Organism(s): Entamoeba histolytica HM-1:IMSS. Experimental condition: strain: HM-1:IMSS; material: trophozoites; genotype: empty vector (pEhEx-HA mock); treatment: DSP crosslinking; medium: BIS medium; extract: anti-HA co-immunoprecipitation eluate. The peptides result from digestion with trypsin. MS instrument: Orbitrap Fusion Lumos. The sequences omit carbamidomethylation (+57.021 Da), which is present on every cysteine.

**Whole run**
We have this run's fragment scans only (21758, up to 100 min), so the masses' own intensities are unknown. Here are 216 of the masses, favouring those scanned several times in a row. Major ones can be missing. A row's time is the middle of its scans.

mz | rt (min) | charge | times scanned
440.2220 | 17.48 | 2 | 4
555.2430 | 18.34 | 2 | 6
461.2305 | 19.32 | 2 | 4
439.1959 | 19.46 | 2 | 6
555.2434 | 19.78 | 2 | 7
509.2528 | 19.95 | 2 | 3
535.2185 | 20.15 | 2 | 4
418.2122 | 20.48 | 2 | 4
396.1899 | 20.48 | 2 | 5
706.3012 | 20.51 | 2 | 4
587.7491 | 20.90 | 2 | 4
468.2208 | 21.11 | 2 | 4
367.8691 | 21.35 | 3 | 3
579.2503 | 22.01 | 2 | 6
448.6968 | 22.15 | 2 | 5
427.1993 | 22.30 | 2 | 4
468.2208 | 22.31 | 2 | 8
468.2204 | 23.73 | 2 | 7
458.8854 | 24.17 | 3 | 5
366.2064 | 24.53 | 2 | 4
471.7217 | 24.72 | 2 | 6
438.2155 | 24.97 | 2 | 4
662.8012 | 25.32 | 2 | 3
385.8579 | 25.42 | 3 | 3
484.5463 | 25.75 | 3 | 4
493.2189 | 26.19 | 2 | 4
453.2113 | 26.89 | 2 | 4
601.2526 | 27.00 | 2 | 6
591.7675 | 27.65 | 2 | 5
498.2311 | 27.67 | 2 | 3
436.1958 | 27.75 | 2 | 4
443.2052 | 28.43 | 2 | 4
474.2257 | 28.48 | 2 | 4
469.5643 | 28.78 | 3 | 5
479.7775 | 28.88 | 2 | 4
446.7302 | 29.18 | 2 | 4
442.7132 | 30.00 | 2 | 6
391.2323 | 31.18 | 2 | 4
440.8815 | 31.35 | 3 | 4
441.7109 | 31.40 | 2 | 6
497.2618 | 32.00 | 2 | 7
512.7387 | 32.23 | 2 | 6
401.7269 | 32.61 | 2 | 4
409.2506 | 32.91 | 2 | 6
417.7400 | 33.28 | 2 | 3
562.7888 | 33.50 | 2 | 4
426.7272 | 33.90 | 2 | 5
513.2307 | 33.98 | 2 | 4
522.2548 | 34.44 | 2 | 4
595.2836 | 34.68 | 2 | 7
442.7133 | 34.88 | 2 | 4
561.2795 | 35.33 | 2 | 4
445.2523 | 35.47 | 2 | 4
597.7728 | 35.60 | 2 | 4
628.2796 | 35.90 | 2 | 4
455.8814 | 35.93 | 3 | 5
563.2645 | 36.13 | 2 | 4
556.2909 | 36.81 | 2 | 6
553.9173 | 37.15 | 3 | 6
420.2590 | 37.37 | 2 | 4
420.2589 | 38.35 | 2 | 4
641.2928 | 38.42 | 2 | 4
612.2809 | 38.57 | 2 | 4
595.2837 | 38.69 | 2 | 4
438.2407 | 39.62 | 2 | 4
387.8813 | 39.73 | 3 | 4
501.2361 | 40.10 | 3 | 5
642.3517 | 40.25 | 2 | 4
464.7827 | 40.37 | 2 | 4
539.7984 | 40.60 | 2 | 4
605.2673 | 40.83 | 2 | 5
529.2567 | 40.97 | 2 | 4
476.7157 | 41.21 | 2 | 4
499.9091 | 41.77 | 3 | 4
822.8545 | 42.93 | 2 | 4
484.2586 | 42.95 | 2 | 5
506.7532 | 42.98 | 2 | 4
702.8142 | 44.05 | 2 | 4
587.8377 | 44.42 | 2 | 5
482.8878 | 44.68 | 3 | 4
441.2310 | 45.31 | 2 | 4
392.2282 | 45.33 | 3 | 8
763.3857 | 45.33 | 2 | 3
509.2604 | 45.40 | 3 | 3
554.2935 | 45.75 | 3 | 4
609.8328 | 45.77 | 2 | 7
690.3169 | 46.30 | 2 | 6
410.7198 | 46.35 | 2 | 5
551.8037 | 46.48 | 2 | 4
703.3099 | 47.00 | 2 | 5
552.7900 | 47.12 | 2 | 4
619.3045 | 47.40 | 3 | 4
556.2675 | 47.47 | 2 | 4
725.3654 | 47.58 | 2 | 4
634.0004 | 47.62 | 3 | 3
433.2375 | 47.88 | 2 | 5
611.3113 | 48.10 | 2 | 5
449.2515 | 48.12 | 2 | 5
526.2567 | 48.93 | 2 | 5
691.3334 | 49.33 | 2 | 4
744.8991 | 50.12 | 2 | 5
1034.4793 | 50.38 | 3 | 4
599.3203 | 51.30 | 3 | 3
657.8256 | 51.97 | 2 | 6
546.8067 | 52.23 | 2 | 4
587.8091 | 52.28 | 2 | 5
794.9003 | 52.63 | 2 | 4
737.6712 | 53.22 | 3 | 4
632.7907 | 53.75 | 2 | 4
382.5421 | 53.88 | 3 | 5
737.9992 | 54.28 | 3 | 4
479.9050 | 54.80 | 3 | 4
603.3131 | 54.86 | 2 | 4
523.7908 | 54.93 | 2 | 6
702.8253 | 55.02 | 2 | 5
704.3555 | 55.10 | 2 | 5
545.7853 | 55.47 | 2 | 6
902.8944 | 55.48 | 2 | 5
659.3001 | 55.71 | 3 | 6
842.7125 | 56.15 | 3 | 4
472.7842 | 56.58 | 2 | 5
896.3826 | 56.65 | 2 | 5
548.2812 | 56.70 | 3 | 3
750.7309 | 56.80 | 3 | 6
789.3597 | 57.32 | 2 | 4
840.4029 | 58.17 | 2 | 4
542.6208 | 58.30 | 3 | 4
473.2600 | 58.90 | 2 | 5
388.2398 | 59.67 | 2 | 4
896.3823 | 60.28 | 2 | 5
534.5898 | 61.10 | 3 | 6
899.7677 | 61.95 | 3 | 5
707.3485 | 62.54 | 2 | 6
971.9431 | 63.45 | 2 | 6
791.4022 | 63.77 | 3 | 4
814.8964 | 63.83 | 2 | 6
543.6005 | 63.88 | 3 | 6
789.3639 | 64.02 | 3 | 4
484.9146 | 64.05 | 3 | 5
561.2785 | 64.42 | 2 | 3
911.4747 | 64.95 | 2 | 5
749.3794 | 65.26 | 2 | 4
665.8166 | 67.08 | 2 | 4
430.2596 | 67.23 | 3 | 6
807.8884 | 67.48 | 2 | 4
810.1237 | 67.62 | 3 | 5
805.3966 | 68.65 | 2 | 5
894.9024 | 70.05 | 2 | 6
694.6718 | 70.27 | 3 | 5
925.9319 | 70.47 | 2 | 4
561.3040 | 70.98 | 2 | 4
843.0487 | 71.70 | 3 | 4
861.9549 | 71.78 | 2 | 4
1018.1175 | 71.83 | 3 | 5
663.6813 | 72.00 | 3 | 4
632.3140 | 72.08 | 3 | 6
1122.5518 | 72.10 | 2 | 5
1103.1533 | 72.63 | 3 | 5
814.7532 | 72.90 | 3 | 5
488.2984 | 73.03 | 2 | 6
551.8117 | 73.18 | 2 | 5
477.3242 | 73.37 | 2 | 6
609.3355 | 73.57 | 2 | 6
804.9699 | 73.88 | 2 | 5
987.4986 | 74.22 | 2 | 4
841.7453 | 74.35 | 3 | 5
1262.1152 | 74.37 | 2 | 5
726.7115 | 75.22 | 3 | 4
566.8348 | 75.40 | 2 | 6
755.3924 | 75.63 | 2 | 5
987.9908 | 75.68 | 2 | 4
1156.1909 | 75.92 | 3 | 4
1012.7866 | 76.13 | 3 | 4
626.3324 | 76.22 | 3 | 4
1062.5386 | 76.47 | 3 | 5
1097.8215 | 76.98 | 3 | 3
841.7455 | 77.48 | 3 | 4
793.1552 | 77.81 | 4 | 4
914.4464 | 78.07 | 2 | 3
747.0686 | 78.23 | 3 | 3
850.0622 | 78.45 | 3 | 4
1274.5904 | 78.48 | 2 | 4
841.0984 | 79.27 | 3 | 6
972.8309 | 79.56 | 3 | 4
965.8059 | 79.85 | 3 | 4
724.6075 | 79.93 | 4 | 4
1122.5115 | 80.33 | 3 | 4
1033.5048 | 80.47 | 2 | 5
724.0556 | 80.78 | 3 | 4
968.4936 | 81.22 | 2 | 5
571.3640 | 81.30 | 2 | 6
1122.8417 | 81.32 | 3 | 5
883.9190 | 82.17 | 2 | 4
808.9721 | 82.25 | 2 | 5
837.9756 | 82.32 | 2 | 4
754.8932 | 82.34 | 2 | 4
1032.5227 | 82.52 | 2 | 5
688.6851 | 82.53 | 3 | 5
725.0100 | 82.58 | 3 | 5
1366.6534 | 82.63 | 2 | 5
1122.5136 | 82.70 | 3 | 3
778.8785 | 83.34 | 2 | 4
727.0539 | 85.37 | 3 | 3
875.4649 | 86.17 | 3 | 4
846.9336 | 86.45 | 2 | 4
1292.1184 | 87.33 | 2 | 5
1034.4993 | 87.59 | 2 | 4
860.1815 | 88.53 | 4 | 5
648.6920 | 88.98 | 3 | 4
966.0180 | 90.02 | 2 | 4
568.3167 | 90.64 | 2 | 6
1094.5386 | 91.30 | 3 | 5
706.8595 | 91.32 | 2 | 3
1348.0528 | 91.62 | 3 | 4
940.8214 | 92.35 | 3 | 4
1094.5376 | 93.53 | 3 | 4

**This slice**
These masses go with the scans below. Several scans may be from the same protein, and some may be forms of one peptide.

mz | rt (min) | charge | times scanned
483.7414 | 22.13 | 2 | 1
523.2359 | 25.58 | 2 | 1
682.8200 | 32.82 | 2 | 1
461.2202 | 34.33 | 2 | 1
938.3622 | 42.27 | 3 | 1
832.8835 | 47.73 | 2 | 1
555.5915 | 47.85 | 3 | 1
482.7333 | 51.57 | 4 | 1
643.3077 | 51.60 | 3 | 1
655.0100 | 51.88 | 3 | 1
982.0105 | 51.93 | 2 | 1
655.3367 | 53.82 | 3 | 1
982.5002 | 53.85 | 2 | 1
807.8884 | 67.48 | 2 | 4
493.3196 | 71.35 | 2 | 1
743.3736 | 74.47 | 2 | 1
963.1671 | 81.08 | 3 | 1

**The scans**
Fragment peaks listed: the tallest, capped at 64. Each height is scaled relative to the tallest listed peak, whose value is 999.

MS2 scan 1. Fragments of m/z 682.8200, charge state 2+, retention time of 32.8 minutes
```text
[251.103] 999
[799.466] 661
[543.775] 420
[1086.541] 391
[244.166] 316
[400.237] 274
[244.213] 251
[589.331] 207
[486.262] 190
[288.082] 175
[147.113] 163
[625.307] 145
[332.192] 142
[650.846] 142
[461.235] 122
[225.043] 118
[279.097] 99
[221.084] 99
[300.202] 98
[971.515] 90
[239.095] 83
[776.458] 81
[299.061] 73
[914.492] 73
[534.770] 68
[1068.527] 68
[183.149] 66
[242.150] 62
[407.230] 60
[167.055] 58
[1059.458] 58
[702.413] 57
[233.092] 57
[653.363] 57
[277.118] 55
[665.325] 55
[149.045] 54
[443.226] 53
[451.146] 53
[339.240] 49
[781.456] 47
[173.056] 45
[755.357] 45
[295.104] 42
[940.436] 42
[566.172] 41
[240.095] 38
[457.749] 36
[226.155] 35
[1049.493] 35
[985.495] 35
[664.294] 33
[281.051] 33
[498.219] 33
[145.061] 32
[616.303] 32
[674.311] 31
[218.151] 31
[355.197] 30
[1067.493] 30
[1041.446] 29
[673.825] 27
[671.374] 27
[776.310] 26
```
Ion assignments: 147.113 is y1, 218.151 is y2, 332.192 is y4, 461.235 is y5, 589.331 is y6, 702.413 is y7, 799.466 is y8, 400.237 is y8++, 914.492 is y9, 457.749 is y9++, 971.515 is y10, 486.262 is y10++, 1086.541 is y11, 543.775 is y11++, 625.307 is y12++, 279.097 is b2, 451.146 is b4, 566.172 is b5, 776.310 is b7, 443.226 is y5-H2O, 781.456 is y8-H2O, 1068.527 is y11-H2O, 534.770 is y11-H2O++, 616.303 is y12-H2O++, 251.103 is a2, 674.311 is precursor-NH3++, 145.061 is internal N(deam)G-CO, 173.056 is internal N(deam)G, 288.082 is internal N(deam)GD, 339.240 is internal PIK
Putative IDs:
1. DYN(deam)GDPIKEGGAK (0.99)
Protein: Actin binding protein, putative (EHI_104390, C4LZ50)

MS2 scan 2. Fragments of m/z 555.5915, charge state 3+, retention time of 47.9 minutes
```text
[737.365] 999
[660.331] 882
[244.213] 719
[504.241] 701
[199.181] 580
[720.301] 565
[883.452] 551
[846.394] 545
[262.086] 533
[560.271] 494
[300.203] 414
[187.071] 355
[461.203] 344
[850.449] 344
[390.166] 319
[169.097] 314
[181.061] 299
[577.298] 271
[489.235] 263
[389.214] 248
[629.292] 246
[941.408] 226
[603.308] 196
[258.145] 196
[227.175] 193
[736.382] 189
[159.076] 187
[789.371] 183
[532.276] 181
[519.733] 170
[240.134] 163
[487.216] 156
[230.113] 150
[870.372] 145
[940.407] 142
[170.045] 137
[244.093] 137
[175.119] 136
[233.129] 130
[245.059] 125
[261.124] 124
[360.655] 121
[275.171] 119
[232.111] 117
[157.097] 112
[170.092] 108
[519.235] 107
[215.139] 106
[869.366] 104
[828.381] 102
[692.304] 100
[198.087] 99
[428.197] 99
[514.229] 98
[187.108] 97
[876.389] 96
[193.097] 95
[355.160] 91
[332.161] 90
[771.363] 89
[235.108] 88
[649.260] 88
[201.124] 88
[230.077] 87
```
Ion assignments: 275.171 is y2, 389.214 is y3, 504.241 is y4, 603.308 is y5, 660.331 is y6, 789.371 is y7, 846.394 is y8, 169.097 is b2, 332.161 is b3, 461.203 is b4, 560.271 is b5, 720.301 is b6, 876.389 is b8, 258.145 is y2-NH3, 487.216 is y4-NH3, 771.363 is y7-H2O, 828.381 is y8-H2O, 532.276 is a5, 692.304 is a6, 244.093 is internal GEG, 390.166 is internal PYE, 489.235 is internal PYEV, 649.260 is internal PYEVC
Putative IDs:
1. APYEVCVGEGVDNQK (0.99)
Protein: Actin binding protein, putative (EHI_104390, C4LZ50)

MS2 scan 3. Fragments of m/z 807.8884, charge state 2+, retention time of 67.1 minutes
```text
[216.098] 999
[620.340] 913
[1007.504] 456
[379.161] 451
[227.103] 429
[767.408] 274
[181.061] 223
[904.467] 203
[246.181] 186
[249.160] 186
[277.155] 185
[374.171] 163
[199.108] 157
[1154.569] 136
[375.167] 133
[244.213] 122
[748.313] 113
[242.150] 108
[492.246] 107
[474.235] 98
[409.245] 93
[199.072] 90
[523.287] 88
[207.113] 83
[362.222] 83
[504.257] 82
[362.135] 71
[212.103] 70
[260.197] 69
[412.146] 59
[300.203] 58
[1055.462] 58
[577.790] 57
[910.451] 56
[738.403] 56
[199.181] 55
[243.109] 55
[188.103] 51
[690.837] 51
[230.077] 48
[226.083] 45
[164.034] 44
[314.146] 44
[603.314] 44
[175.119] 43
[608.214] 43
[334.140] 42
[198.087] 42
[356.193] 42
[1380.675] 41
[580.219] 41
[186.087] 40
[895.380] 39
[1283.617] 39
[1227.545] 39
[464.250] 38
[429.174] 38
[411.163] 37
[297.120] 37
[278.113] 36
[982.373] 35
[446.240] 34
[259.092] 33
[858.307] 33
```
Ion assignments: 260.197 is y2, 738.403 is y6, 910.451 is y8, 1007.504 is y9, 504.257 is y9++, 1154.569 is y10, 577.790 is y10++, 1283.617 is y11, 1380.675 is y12, 690.837 is y12++, 314.146 is b3-H2O, 207.113 is a2
Putative IDs:
1. YAPEFPGDYTVDIK (0.90)
Protein: Actin binding protein, putative (EHI_104390, C4LZ50)

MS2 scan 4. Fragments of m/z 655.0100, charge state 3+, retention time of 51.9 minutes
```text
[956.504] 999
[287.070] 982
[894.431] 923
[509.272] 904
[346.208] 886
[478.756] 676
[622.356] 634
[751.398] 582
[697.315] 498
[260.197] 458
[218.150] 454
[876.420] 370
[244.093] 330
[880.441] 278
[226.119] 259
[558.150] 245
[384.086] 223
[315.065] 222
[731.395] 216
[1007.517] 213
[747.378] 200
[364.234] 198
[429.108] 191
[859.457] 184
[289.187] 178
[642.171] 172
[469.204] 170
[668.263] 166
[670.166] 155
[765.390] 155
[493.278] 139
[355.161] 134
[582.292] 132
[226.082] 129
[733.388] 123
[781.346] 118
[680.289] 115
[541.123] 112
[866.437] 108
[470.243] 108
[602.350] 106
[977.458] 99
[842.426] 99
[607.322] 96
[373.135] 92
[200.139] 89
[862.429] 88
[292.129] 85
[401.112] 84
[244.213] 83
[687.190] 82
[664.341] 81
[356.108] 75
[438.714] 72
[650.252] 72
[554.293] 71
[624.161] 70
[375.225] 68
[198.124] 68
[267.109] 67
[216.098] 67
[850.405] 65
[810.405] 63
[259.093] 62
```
Ion assignments: 260.197 is y2, 375.225 is y3, 602.350 is y5, 731.395 is y6, 859.457 is y7, 956.504 is y8, 478.756 is y8++, 364.234 is b3, 493.278 is b4, 607.322 is b5, 664.341 is b6, 765.390 is b7, 894.431 is b8, 1007.517 is b9, 842.426 is y7-NH3, 470.243 is y8-NH3++, 747.378 is b7-H2O, 876.420 is b8-H2O, 438.714 is b8-H2O++, 866.437 is a8, 355.161 is internal PQE, 469.204 is internal PQEN, 582.292 is internal PQENI, 697.315 is internal PQENID
Putative IDs:
1. IIHENGTEIPQENIDIK (0.99)
Protein: Actin binding protein, putative (EHI_104390, C4LZ50)

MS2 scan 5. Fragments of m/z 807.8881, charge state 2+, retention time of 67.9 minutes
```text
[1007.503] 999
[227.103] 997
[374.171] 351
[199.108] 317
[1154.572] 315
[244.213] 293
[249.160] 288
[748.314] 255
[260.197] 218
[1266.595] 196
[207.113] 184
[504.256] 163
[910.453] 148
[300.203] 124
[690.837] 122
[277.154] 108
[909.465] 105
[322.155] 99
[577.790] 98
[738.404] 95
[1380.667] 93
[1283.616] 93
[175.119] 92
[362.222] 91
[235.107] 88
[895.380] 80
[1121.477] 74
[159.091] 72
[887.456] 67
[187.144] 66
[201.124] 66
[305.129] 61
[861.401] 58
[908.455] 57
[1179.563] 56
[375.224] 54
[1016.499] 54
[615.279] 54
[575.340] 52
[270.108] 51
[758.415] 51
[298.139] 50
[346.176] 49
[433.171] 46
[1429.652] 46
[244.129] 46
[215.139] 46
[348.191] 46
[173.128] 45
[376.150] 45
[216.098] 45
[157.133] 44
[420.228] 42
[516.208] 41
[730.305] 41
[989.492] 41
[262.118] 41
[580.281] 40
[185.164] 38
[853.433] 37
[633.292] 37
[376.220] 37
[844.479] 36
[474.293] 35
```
The same precursor as scan 3. Recurring here: that scan's y8, y9, y9++, y10, y10++, y11, y12 and y12++.
Ion assignments: 260.197 is y2, 375.224 is y3, 474.293 is y4, 575.340 is y5, 738.404 is y6, 853.433 is y7, 910.453 is y8, 1007.503 is y9, 504.256 is y9++, 1154.572 is y10, 577.790 is y10++, 1283.616 is y11, 1380.667 is y12, 690.837 is y12++, 235.107 is b2, 989.492 is y9-H2O, 1266.595 is y11-NH3, 207.113 is a2, 270.108 is internal PGD, 298.139 is internal APE, 374.171 is internal PEF, 433.171 is internal PGDY, 633.292 is internal PGDYTV
Putative IDs:
1. YAPEFPGDYTVDIK (0.99)
Protein: Actin binding protein, putative (EHI_104390, C4LZ50)

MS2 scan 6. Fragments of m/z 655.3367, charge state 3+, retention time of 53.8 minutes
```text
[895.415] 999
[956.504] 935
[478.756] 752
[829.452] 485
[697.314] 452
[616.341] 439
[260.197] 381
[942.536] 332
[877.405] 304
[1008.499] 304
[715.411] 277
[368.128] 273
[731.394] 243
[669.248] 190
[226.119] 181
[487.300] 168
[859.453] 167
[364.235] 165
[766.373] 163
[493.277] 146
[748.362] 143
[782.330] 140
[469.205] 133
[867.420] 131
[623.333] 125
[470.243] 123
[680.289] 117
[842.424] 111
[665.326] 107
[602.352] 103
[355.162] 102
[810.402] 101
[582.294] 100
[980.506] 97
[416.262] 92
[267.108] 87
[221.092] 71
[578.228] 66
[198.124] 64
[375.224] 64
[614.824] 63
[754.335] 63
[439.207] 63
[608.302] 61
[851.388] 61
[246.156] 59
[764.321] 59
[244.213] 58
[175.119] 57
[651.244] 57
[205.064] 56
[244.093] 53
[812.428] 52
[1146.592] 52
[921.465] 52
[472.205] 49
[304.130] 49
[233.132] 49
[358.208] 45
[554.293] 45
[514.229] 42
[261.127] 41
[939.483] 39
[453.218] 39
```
Compared with scan 4, the neutral mass is about 0.98 Da heavier. The peaks in common include scan 4's b4, y2, y3, y5, y6, y7, y8 and y8++. Shifted by that mass: scan 4's b5 to 608.302, b6 to 665.326, b7 to 766.373, b8 to 895.415, b9 to 1008.499.
Ion assignments: 260.197 is y2, 375.224 is y3, 602.352 is y5, 731.394 is y6, 859.453 is y7, 956.504 is y8, 478.756 is y8++, 364.235 is b3, 493.277 is b4, 608.302 is b5, 665.326 is b6, 766.373 is b7, 895.415 is b8, 1008.499 is b9, 842.424 is y7-NH3, 939.483 is y8-NH3, 470.243 is y8-NH3++, 748.362 is b7-H2O, 877.405 is b8-H2O, 439.207 is b8-H2O++, 867.420 is a8, 980.506 is a9, 198.124 is internal PQ-CO, 226.119 is internal PQ, 244.093 is internal EN, 267.108 is internal HE, 355.162 is internal PQE, 469.205 is internal PQEN, 472.205 is internal ENID, 697.314 is internal PQENID
Putative IDs:
1. IIHEN(deam)GTEIPQENIDIK (0.99)
Protein: Actin binding protein, putative (EHI_104390, C4LZ50)

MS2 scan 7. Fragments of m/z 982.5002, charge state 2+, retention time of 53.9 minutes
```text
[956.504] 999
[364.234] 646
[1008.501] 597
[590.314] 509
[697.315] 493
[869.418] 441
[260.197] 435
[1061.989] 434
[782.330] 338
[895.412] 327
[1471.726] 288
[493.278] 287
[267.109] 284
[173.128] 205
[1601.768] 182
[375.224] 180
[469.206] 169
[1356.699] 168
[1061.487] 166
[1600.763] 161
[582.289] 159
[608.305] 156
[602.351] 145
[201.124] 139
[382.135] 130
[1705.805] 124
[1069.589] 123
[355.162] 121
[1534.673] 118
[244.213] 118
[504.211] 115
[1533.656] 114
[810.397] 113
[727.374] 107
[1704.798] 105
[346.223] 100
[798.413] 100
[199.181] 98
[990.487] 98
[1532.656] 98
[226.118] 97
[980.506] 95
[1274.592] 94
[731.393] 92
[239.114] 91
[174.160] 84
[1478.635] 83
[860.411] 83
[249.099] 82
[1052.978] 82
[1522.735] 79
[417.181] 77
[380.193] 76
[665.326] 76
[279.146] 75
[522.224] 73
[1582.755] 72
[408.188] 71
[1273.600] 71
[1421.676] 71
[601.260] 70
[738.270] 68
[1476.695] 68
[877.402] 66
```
The same neutral mass as scan 6, at another charge and at about the same time. Recurring here: scan 6's b6, b8, b9, y2, y3, y5, y6 and y8.
Ion assignments: 260.197 is y2, 375.224 is y3, 602.351 is y5, 731.393 is y6, 956.504 is y8, 1069.589 is y9, 1356.699 is y12, 1471.726 is y13, 1600.763 is y14, 869.418 is y15++, 364.234 is b3, 493.278 is b4, 608.305 is b5, 665.326 is b6, 895.412 is b8, 1008.501 is b9, 1476.695 is b13, 1704.798 is b15, 1582.755 is y14-H2O, 860.411 is y15-H2O++, 346.223 is b3-H2O, 877.402 is b8-H2O, 990.487 is b9-H2O, 199.181 is a2, 980.506 is a9, 226.118 is internal PQ, 239.114 is internal HE-CO, 249.099 is internal HE-H2O, 267.109 is internal HE, 355.162 is internal PQE, 380.193 is internal IHE, 382.135 is internal HEN(deam), 469.206 is internal PQEN, 582.289 is internal PQENI, 697.315 is internal PQENID, 1601.768 is y14 M+1, 1705.805 is b15 M+1
Putative IDs:
1. IIHEN(deam)GTEIPQENIDIK (0.99)
Protein: Actin binding protein, putative (EHI_104390, C4LZ50)

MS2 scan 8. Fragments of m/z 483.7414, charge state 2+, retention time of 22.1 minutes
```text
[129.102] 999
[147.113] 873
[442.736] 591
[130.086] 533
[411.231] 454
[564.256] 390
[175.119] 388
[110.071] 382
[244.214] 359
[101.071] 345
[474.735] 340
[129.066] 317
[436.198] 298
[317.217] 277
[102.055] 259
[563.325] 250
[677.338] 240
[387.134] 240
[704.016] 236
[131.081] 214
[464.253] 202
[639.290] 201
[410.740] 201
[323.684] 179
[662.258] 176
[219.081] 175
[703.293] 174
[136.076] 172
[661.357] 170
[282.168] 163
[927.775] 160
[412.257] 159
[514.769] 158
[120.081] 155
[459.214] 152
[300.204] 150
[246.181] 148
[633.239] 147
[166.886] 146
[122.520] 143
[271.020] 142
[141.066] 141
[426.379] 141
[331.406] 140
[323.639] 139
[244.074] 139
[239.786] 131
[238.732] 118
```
Ion assignments: 147.113 is y1, 246.181 is y2, 317.217 is y3, 464.253 is y4, 563.325 is y5, 282.168 is y5++, 129.102 is y1-H2O, 130.086 is y1-NH3, 387.134 is b4-NH3, 633.239 is b6-NH3, 703.293 is b7-H2O, 101.071 is a1, 474.735 is precursor-H2O++
Putative IDs:
1. QGAM(ox)VM(ox)AVK (0.99)
Protein: TLDc domain-containing protein (EHI_110780, C4LUC5)

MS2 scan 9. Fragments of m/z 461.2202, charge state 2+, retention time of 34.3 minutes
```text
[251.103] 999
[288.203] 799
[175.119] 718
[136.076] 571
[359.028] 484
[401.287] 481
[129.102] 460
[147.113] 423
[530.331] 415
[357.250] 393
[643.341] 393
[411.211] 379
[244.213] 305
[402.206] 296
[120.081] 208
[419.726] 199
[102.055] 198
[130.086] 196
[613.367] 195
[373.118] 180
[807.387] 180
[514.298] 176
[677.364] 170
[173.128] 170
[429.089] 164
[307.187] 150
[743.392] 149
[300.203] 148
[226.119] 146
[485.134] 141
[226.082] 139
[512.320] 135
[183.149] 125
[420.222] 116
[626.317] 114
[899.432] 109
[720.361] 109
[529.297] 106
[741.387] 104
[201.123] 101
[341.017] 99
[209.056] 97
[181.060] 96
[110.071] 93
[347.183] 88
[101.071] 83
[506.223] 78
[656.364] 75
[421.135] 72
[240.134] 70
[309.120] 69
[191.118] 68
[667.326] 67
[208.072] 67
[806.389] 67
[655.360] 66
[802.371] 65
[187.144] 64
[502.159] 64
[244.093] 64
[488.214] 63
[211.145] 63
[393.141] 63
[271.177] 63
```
Ion assignments: 147.113 is y1, 357.250 is y3, 529.297 is y5, 643.341 is y6, 393.141 is b3, 129.102 is y1-H2O, 130.086 is y1-NH3, 626.317 is y6-NH3, 251.103 is a2, 136.076 is imm Y
Putative IDs:
1. DYNGDPIK (0.99)
Protein: Actin binding protein, putative (EHI_104390, C4LZ50)

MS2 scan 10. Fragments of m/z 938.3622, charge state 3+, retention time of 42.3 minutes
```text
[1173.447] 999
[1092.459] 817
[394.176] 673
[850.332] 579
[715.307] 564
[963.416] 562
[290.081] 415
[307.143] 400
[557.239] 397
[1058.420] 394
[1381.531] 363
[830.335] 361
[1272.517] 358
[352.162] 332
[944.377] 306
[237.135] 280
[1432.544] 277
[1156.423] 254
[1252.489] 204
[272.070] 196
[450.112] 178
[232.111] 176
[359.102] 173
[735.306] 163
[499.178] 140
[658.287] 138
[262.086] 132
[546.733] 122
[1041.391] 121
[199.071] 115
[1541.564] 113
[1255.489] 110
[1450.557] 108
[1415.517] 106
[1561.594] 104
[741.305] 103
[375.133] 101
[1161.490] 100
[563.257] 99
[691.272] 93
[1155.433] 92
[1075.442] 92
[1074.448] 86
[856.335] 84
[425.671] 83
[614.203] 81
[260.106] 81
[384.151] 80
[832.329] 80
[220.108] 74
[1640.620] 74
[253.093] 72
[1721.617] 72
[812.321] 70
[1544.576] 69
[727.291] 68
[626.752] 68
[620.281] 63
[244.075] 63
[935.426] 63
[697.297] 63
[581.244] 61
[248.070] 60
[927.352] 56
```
Ion assignments: 307.143 is y2, 394.176 is y3, 557.239 is y4, 658.287 is y5, 715.307 is y6, 830.335 is y7, 944.377 is y8, 1058.420 is y9, 1173.447 is y10, 1272.517 is y11, 1432.544 is y12, 1561.594 is y13, 1721.617 is y14, 237.135 is b2, 352.162 is b3, 563.257 is b5, 620.281 is b6, 735.306 is b7, 850.332 is b8, 425.671 is b8++, 963.416 is b9, 1092.459 is b10, 546.733 is b10++, 1252.489 is b11, 626.752 is b11++, 1381.531 is b12, 691.272 is b12++, 1541.564 is b13, 1640.620 is b14, 697.297 is y6-H2O, 812.321 is y7-H2O, 927.352 is y8-NH3, 1041.391 is y9-NH3, 1155.433 is y10-H2O, 1156.423 is y10-NH3, 1255.489 is y11-NH3, 1415.517 is y12-NH3, 1544.576 is y13-NH3, 832.329 is b8-H2O, 1074.448 is b10-H2O, 1075.442 is b10-NH3, 935.426 is a9, 232.111 is internal CV-CO, 248.070 is internal SC, 253.093 is internal HD, 260.106 is internal CV, 262.086 is internal EC-CO, 272.070 is internal EC-H2O, 290.081 is internal EC, 375.133 is internal CVD, 384.151 is internal DPNG, 450.112 is internal CEC, 499.178 is internal PNGDD
Putative IDs:
1. VHDPNGDDLECECVDNNDGTYSCK (0.99)
Protein: Actin binding protein, putative (EHI_104390, C4LZ50)

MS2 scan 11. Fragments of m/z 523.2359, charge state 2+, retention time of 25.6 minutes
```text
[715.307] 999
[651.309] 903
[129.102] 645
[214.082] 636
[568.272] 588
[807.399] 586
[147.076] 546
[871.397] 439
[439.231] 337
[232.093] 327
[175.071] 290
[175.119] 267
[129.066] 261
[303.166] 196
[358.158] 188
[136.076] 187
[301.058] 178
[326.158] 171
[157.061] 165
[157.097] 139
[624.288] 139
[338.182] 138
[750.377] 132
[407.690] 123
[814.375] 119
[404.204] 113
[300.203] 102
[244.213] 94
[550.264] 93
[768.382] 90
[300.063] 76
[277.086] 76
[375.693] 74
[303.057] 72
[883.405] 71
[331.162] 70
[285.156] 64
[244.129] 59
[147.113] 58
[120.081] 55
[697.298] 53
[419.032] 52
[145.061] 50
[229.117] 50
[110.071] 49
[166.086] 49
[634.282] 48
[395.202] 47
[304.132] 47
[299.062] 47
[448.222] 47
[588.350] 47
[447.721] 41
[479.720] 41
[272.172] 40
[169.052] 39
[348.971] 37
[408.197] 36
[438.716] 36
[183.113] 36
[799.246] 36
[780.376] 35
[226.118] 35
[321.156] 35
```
Ion assignments: 175.119 is y1, 338.182 is y2, 439.231 is y3, 568.272 is y4, 715.307 is y5, 358.158 is y5++, 814.375 is y6, 407.690 is y6++, 871.397 is y7, 479.720 is y8++, 175.071 is b2, 232.093 is b3, 331.162 is b4, 321.156 is y2-NH3, 550.264 is y4-H2O, 651.309 is y5-CH4SO, 697.298 is y5-H2O, 326.158 is y5-CH4SO++, 750.377 is y6-CH4SO, 375.693 is y6-CH4SO++, 807.399 is y7-CH4SO, 447.721 is y8-CH4SO++, 157.061 is b2-H2O, 214.082 is b3-H2O, 147.076 is a2, 303.166 is a4, 129.102 is internal GV-CO, 145.061 is internal SG, 157.097 is internal GV, 226.118 is internal SGV-H2O, 244.129 is internal SGV, 277.086 is internal M(ox)E, 304.132 is internal GVM(ox), 136.076 is imm Y
Putative IDs:
1. SSGVM(ox)ETYR (0.99)
Protein: Amino acid transporter, putative (EHI_194200, C4LZT5)

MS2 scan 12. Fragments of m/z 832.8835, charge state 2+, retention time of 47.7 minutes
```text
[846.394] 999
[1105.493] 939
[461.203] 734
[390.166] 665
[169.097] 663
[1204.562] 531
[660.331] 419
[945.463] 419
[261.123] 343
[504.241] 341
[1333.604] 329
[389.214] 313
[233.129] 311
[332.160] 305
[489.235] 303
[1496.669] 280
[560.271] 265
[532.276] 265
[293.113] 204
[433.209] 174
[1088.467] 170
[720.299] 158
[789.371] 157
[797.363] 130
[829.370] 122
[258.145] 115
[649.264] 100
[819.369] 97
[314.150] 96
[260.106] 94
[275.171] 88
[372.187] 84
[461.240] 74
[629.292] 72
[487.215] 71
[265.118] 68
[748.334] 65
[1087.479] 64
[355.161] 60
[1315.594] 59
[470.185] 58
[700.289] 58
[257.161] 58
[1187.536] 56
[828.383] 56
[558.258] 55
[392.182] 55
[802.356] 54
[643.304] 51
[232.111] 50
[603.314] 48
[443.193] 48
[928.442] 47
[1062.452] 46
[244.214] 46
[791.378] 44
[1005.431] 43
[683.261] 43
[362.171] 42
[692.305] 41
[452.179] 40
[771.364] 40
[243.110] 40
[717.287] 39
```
The same neutral mass as scan 2, in a different charge state and at about the same time. Shared peaks include that scan's b6, y2, y3, y4, y5, y6, y7 and y8.
Ion assignments: 275.171 is y2, 389.214 is y3, 504.241 is y4, 603.314 is y5, 660.331 is y6, 789.371 is y7, 846.394 is y8, 945.463 is y9, 1105.493 is y10, 1204.562 is y11, 1333.604 is y12, 1496.669 is y13, 797.363 is y14++, 169.097 is b2, 332.160 is b3, 461.203 is b4, 560.271 is b5, 720.299 is b6, 819.369 is b7, 1005.431 is b9, 1062.452 is b10, 257.161 is y2-H2O, 258.145 is y2-NH3, 372.187 is y3-NH3, 487.215 is y4-NH3, 643.304 is y6-NH3, 771.364 is y7-H2O, 828.383 is y8-H2O, 829.370 is y8-NH3, 928.442 is y9-NH3, 1087.479 is y10-H2O, 1088.467 is y10-NH3, 1187.536 is y11-NH3, 1315.594 is y12-H2O, 314.150 is b3-H2O, 443.193 is b4-H2O, 433.209 is a4, 532.276 is a5, 692.305 is a6, 791.378 is a7, 232.111 is internal VC-CO, 233.129 is internal PY-CO, 243.110 is internal NQ, 260.106 is internal VC, 261.123 is internal PY, 265.118 is internal YE-CO, 293.113 is internal YE, 390.166 is internal PYE, 392.182 is internal YEV, 489.235 is internal PYEV, 649.264 is internal PYEVC, 748.334 is internal PYEVCV
Putative IDs:
1. APYEVCVGEGVDNQK (0.99)
Protein: Actin binding protein, putative (EHI_104390, C4LZ50)

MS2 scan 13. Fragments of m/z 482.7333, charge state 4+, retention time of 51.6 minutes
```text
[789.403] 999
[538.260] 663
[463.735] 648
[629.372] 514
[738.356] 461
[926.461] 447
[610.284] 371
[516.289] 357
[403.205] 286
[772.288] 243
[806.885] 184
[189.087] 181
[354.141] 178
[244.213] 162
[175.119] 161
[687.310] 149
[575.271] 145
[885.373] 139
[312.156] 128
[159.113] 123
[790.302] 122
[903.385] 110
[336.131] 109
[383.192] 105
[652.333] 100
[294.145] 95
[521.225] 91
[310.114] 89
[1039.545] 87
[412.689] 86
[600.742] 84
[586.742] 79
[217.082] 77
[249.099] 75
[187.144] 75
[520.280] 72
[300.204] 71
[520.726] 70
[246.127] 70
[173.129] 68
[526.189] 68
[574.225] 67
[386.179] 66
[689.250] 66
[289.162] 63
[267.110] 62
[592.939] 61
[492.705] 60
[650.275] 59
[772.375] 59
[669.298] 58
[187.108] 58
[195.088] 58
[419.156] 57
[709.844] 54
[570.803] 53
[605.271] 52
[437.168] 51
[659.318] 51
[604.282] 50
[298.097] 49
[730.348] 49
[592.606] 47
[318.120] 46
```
Ion assignments: 175.119 is y1, 289.162 is y2, 403.205 is y3, 516.289 is y4, 629.372 is y5, 789.403 is y6, 926.461 is y7, 463.735 is y7++, 1039.545 is y8, 520.280 is y8++, 570.803 is y9++, 652.333 is y10++, 709.844 is y11++, 738.356 is y12++, 806.885 is y13++, 538.260 is y13+++, 610.284 is y15+++, 187.108 is b2, 650.275 is b11++, 386.179 is y3-NH3, 772.375 is y6-NH3, 159.113 is a2, 189.087 is internal SE-CO, 195.088 is internal HG, 217.082 is internal SE, 249.099 is internal EH-H2O, 267.110 is internal EH, 298.097 is internal HC, 310.114 is internal HGD, 336.131 is internal SEH-H2O, 354.141 is internal SEH, 437.168 is internal GDYT
Putative IDs:
1. VSEHGDYTIHCLLNNR (0.99)
Protein: Actin binding protein, putative (EHI_104390, C4LZ50)

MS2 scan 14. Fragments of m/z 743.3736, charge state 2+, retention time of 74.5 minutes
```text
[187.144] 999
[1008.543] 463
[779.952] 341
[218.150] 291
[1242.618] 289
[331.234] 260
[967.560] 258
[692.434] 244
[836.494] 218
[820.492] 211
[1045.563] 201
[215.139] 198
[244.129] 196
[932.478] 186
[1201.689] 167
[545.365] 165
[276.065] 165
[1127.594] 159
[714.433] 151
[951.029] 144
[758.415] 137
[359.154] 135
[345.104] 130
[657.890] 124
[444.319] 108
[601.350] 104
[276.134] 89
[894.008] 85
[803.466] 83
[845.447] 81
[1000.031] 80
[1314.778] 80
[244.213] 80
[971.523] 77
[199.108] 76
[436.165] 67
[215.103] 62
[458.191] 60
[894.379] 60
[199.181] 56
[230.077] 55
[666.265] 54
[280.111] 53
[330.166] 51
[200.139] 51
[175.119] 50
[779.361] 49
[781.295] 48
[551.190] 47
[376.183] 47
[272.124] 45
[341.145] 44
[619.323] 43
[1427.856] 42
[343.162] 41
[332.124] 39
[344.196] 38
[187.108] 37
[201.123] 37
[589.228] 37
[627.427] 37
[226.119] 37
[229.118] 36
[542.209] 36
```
Ion assignments: 218.150 is y2, 331.234 is y3, 444.319 is y4, 545.365 is y5, 692.434 is y6, 820.492 is y7, 967.560 is y8, 1127.594 is y9, 1242.618 is y10, 244.129 is b3, 359.154 is b4, 200.139 is y2-H2O, 201.123 is y2-NH3, 803.466 is y7-NH3, 226.119 is b3-H2O, 341.145 is b4-H2O, 272.124 is internal GVD, 436.165 is internal CFQ, 551.190 is internal DCFQ
Putative IDs:
1. SGVDCFQFTILAK (0.99)
Protein: Actin binding protein, putative (EHI_104390, C4LZ50)

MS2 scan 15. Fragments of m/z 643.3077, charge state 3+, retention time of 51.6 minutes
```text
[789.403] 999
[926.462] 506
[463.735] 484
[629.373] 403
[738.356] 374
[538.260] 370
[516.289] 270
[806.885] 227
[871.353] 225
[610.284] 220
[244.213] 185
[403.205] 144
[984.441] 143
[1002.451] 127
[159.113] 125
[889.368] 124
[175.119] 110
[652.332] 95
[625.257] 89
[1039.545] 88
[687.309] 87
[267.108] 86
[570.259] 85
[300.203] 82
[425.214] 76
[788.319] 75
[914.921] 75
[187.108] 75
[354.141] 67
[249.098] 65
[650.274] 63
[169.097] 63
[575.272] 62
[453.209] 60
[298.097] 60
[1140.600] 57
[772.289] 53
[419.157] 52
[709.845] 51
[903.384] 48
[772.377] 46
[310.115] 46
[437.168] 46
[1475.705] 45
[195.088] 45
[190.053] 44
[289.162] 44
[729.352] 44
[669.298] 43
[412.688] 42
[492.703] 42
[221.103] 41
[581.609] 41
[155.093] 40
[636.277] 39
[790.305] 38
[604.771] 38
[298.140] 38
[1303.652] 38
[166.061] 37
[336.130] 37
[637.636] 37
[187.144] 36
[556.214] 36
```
The same neutral mass as scan 13, in a different charge state and at about the same time. Shared peaks include scan 13's y7++, y8, y10++, y11++, y12++, y13++, y13+++ and y15+++.
Ion assignments: 175.119 is y1, 289.162 is y2, 403.205 is y3, 516.289 is y4, 629.373 is y5, 789.403 is y6, 926.462 is y7, 463.735 is y7++, 1039.545 is y8, 1140.600 is y9, 1303.652 is y10, 652.332 is y10++, 709.845 is y11++, 1475.705 is y12, 738.356 is y12++, 806.885 is y13++, 538.260 is y13+++, 914.921 is y15++, 610.284 is y15+++, 187.108 is b2, 453.209 is b4, 625.257 is b6, 788.319 is b7, 889.368 is b8, 1002.451 is b9, 570.259 is b10++, 650.274 is b11++, 772.377 is y6-NH3, 729.352 is y12-H2O++, 169.097 is b2-H2O, 298.140 is b3-H2O, 871.353 is b8-H2O, 984.441 is b9-H2O, 159.113 is a2, 425.214 is a4, 637.636 is precursor-NH3+++, 195.088 is internal HG, 249.098 is internal EH-H2O, 267.108 is internal EH, 298.097 is internal HC, 310.115 is internal HGD, 336.130 is internal SEH-H2O, 354.141 is internal SEH, 437.168 is internal GDYT
Putative IDs:
1. VSEHGDYTIHCLLNNR (0.99)
Protein: Actin binding protein, putative (EHI_104390, C4LZ50)

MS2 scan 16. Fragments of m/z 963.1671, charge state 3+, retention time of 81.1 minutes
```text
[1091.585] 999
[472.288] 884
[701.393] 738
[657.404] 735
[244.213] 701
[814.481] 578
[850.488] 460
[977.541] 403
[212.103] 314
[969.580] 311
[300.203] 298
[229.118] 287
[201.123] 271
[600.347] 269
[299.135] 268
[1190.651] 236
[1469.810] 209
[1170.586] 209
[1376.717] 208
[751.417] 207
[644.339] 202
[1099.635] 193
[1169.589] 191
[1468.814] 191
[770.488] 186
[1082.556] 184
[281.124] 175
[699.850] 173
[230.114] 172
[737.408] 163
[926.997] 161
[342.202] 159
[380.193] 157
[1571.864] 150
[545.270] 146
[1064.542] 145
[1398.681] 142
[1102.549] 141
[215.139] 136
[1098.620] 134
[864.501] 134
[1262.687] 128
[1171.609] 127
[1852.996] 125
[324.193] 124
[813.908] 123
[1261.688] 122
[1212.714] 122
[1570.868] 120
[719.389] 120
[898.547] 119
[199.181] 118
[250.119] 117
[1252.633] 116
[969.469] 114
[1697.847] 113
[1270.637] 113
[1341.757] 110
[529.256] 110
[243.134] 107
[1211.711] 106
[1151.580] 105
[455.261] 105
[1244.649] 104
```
Ion assignments: 472.288 is y4, 600.347 is y5, 701.393 is y6, 814.481 is y7, 977.541 is y8, 1091.585 is y9, 1190.651 is y10, 1261.688 is y11, 1376.717 is y12, 229.118 is b2, 342.202 is b3, 969.469 is b8, 1082.556 is b9, 1169.589 is b10, 1270.637 is b11, 699.850 is b12++, 813.908 is b14++, 1697.847 is b15, 455.261 is y4-NH3, 324.193 is b3-H2O, 1064.542 is b9-H2O, 1151.580 is b10-H2O, 1252.633 is b11-H2O, 201.123 is a2, 212.103 is internal TQ-H2O, 215.139 is internal LT, 230.114 is internal TQ, 243.134 is internal EL, 1170.586 is b10 M+1, 1262.687 is y11 M+1
Putative IDs:
1. EVIM(ox)ELTHISTQLDAVNYLTQPTVR (0.99)
Protein: TLDc domain-containing protein (EHI_110780, C4LUC5)

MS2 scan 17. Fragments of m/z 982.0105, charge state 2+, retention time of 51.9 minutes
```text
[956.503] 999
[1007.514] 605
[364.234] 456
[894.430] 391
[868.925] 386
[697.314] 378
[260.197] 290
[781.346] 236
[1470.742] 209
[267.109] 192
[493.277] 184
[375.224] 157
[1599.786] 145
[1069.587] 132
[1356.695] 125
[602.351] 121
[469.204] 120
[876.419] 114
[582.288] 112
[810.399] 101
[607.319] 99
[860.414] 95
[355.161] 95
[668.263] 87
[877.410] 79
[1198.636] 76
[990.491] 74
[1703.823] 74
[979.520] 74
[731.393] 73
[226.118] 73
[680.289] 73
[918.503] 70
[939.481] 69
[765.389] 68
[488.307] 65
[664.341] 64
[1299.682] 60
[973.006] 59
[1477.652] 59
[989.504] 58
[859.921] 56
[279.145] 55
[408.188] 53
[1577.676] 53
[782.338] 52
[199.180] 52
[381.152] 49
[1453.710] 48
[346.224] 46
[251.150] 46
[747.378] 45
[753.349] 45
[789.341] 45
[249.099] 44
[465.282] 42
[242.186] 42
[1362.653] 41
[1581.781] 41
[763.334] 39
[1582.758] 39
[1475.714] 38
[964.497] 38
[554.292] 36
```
The same neutral mass as scan 4, at another charge and at about the same time. Shared peaks include scan 4's b7, b8, b9, y2, y3, y5, y6 and y8.
Ion assignments: 260.197 is y2, 375.224 is y3, 488.307 is y4, 602.351 is y5, 731.393 is y6, 956.503 is y8, 1069.587 is y9, 1198.636 is y10, 1299.682 is y11, 1356.695 is y12, 1470.742 is y13, 1599.786 is y14, 868.925 is y15++, 364.234 is b3, 493.277 is b4, 607.319 is b5, 664.341 is b6, 765.389 is b7, 894.430 is b8, 1007.514 is b9, 1475.714 is b13, 1703.823 is b15, 242.186 is y2-H2O, 939.481 is y8-NH3, 1453.710 is y13-NH3, 1581.781 is y14-H2O, 1582.758 is y14-NH3, 859.921 is y15-H2O++, 860.414 is y15-NH3++, 346.224 is b3-H2O, 747.378 is b7-H2O, 876.419 is b8-H2O, 877.410 is b8-NH3, 989.504 is b9-H2O, 990.491 is b9-NH3, 199.180 is a2, 465.282 is a4, 979.520 is a9, 973.006 is precursor-H2O++, 226.118 is internal PQ, 249.099 is internal HE-H2O, 251.150 is internal IH, 267.109 is internal HE, 355.161 is internal PQE, 381.152 is internal HEN, 469.204 is internal PQEN, 582.288 is internal PQENI, 697.314 is internal PQENID
Putative IDs:
1. IIHENGTEIPQENIDIK (0.99)
Protein: Actin binding protein, putative (EHI_104390, C4LZ50)

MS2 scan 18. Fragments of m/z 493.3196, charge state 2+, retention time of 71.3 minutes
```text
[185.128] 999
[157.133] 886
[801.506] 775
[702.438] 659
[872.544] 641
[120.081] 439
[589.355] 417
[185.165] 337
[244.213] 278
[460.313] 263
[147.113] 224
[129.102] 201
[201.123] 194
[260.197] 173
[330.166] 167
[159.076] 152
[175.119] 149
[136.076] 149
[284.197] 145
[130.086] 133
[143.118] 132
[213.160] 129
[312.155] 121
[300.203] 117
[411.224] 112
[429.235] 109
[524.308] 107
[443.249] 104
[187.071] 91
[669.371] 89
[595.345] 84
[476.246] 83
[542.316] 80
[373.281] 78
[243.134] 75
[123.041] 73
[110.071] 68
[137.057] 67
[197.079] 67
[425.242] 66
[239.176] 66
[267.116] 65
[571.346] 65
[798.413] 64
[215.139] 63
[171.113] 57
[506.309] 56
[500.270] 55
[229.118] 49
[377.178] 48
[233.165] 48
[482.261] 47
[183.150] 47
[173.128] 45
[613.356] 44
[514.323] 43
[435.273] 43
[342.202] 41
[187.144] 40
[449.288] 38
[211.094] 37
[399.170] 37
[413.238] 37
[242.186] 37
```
Ion assignments: 147.113 is y1, 260.197 is y2, 373.281 is y3, 460.313 is y4, 589.355 is y5, 702.438 is y6, 801.506 is y7, 872.544 is y8, 185.128 is b2, 284.197 is b3, 613.356 is b6, 129.102 is y1-H2O, 130.086 is y1-NH3, 242.186 is y2-H2O, 571.346 is y5-H2O, 595.345 is b6-H2O, 157.133 is a2, 143.118 is internal AV-CO, 171.113 is internal AV, 173.128 is internal SL-CO, 185.165 is internal VI-CO, 201.123 is internal SL, 213.160 is internal VI, 215.139 is internal IE-CO, 243.134 is internal IE, 312.155 is internal IES-H2O, 330.166 is internal IES, 342.202 is internal VIE, 413.238 is internal AVIE, 429.235 is internal VIES, 443.249 is internal IESL
Putative IDs:
1. IAVIESLLK (0.99)
Protein: TLDc domain-containing protein (EHI_110780, C4LUC5)

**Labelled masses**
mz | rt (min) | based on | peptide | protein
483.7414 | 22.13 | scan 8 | QGAM(ox)VM(ox)AVK | TLDc domain-containing protein (C4LUC5)
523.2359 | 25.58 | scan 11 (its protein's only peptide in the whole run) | SSGVM(ox)ETYR | Amino acid transporter, putative (C4LZT5) (rests on one peptide)
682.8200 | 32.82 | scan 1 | DYN(deam)GDPIKEGGAK | Actin binding protein, putative (C4LZ50)
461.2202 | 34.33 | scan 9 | DYNGDPIK | Actin binding protein, putative (C4LZ50)
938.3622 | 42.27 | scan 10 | VHDPNGDDLECECVDNNDGTYSCK | Actin binding protein, putative (C4LZ50)
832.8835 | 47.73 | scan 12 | APYEVCVGEGVDNQK | Actin binding protein, putative (C4LZ50)
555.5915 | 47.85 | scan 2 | APYEVCVGEGVDNQK | Actin binding protein, putative (C4LZ50)
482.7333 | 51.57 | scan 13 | VSEHGDYTIHCLLNNR | Actin binding protein, putative (C4LZ50)
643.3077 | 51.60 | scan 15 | VSEHGDYTIHCLLNNR | Actin binding protein, putative (C4LZ50)
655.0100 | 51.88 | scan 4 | IIHENGTEIPQENIDIK | Actin binding protein, putative (C4LZ50)
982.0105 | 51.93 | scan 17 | IIHENGTEIPQENIDIK | Actin binding protein, putative (C4LZ50)
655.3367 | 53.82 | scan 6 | IIHEN(deam)GTEIPQENIDIK | Actin binding protein, putative (C4LZ50)
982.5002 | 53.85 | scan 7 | IIHEN(deam)GTEIPQENIDIK | Actin binding protein, putative (C4LZ50)
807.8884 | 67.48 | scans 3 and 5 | YAPEFPGDYTVDIK | Actin binding protein, putative (C4LZ50)
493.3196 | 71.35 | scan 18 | IAVIESLLK | TLDc domain-containing protein (C4LUC5)
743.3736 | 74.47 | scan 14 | SGVDCFQFTILAK | Actin binding protein, putative (C4LZ50)
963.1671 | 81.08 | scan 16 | EVIM(ox)ELTHISTQLDAVNYLTQPTVR | TLDc domain-containing protein (C4LUC5)

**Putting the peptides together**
- Scans 1, 2, 3, 4, 5, 6, 7, 9, 10, 12, 13, 14, 15 and 17: 8 peptides of Actin binding protein, putative (EHI_104390, C4LZ50). These scans cover residues 427-439, 444-481, 490-517, 535-551 and 564-579 of its 590 residues.
- Scans 8, 16 and 18: 3 peptides of TLDc domain-containing protein (EHI_110780, C4LUC5). These scans cover residues 23-47, 150-158 and 296-304 of its 445 residues.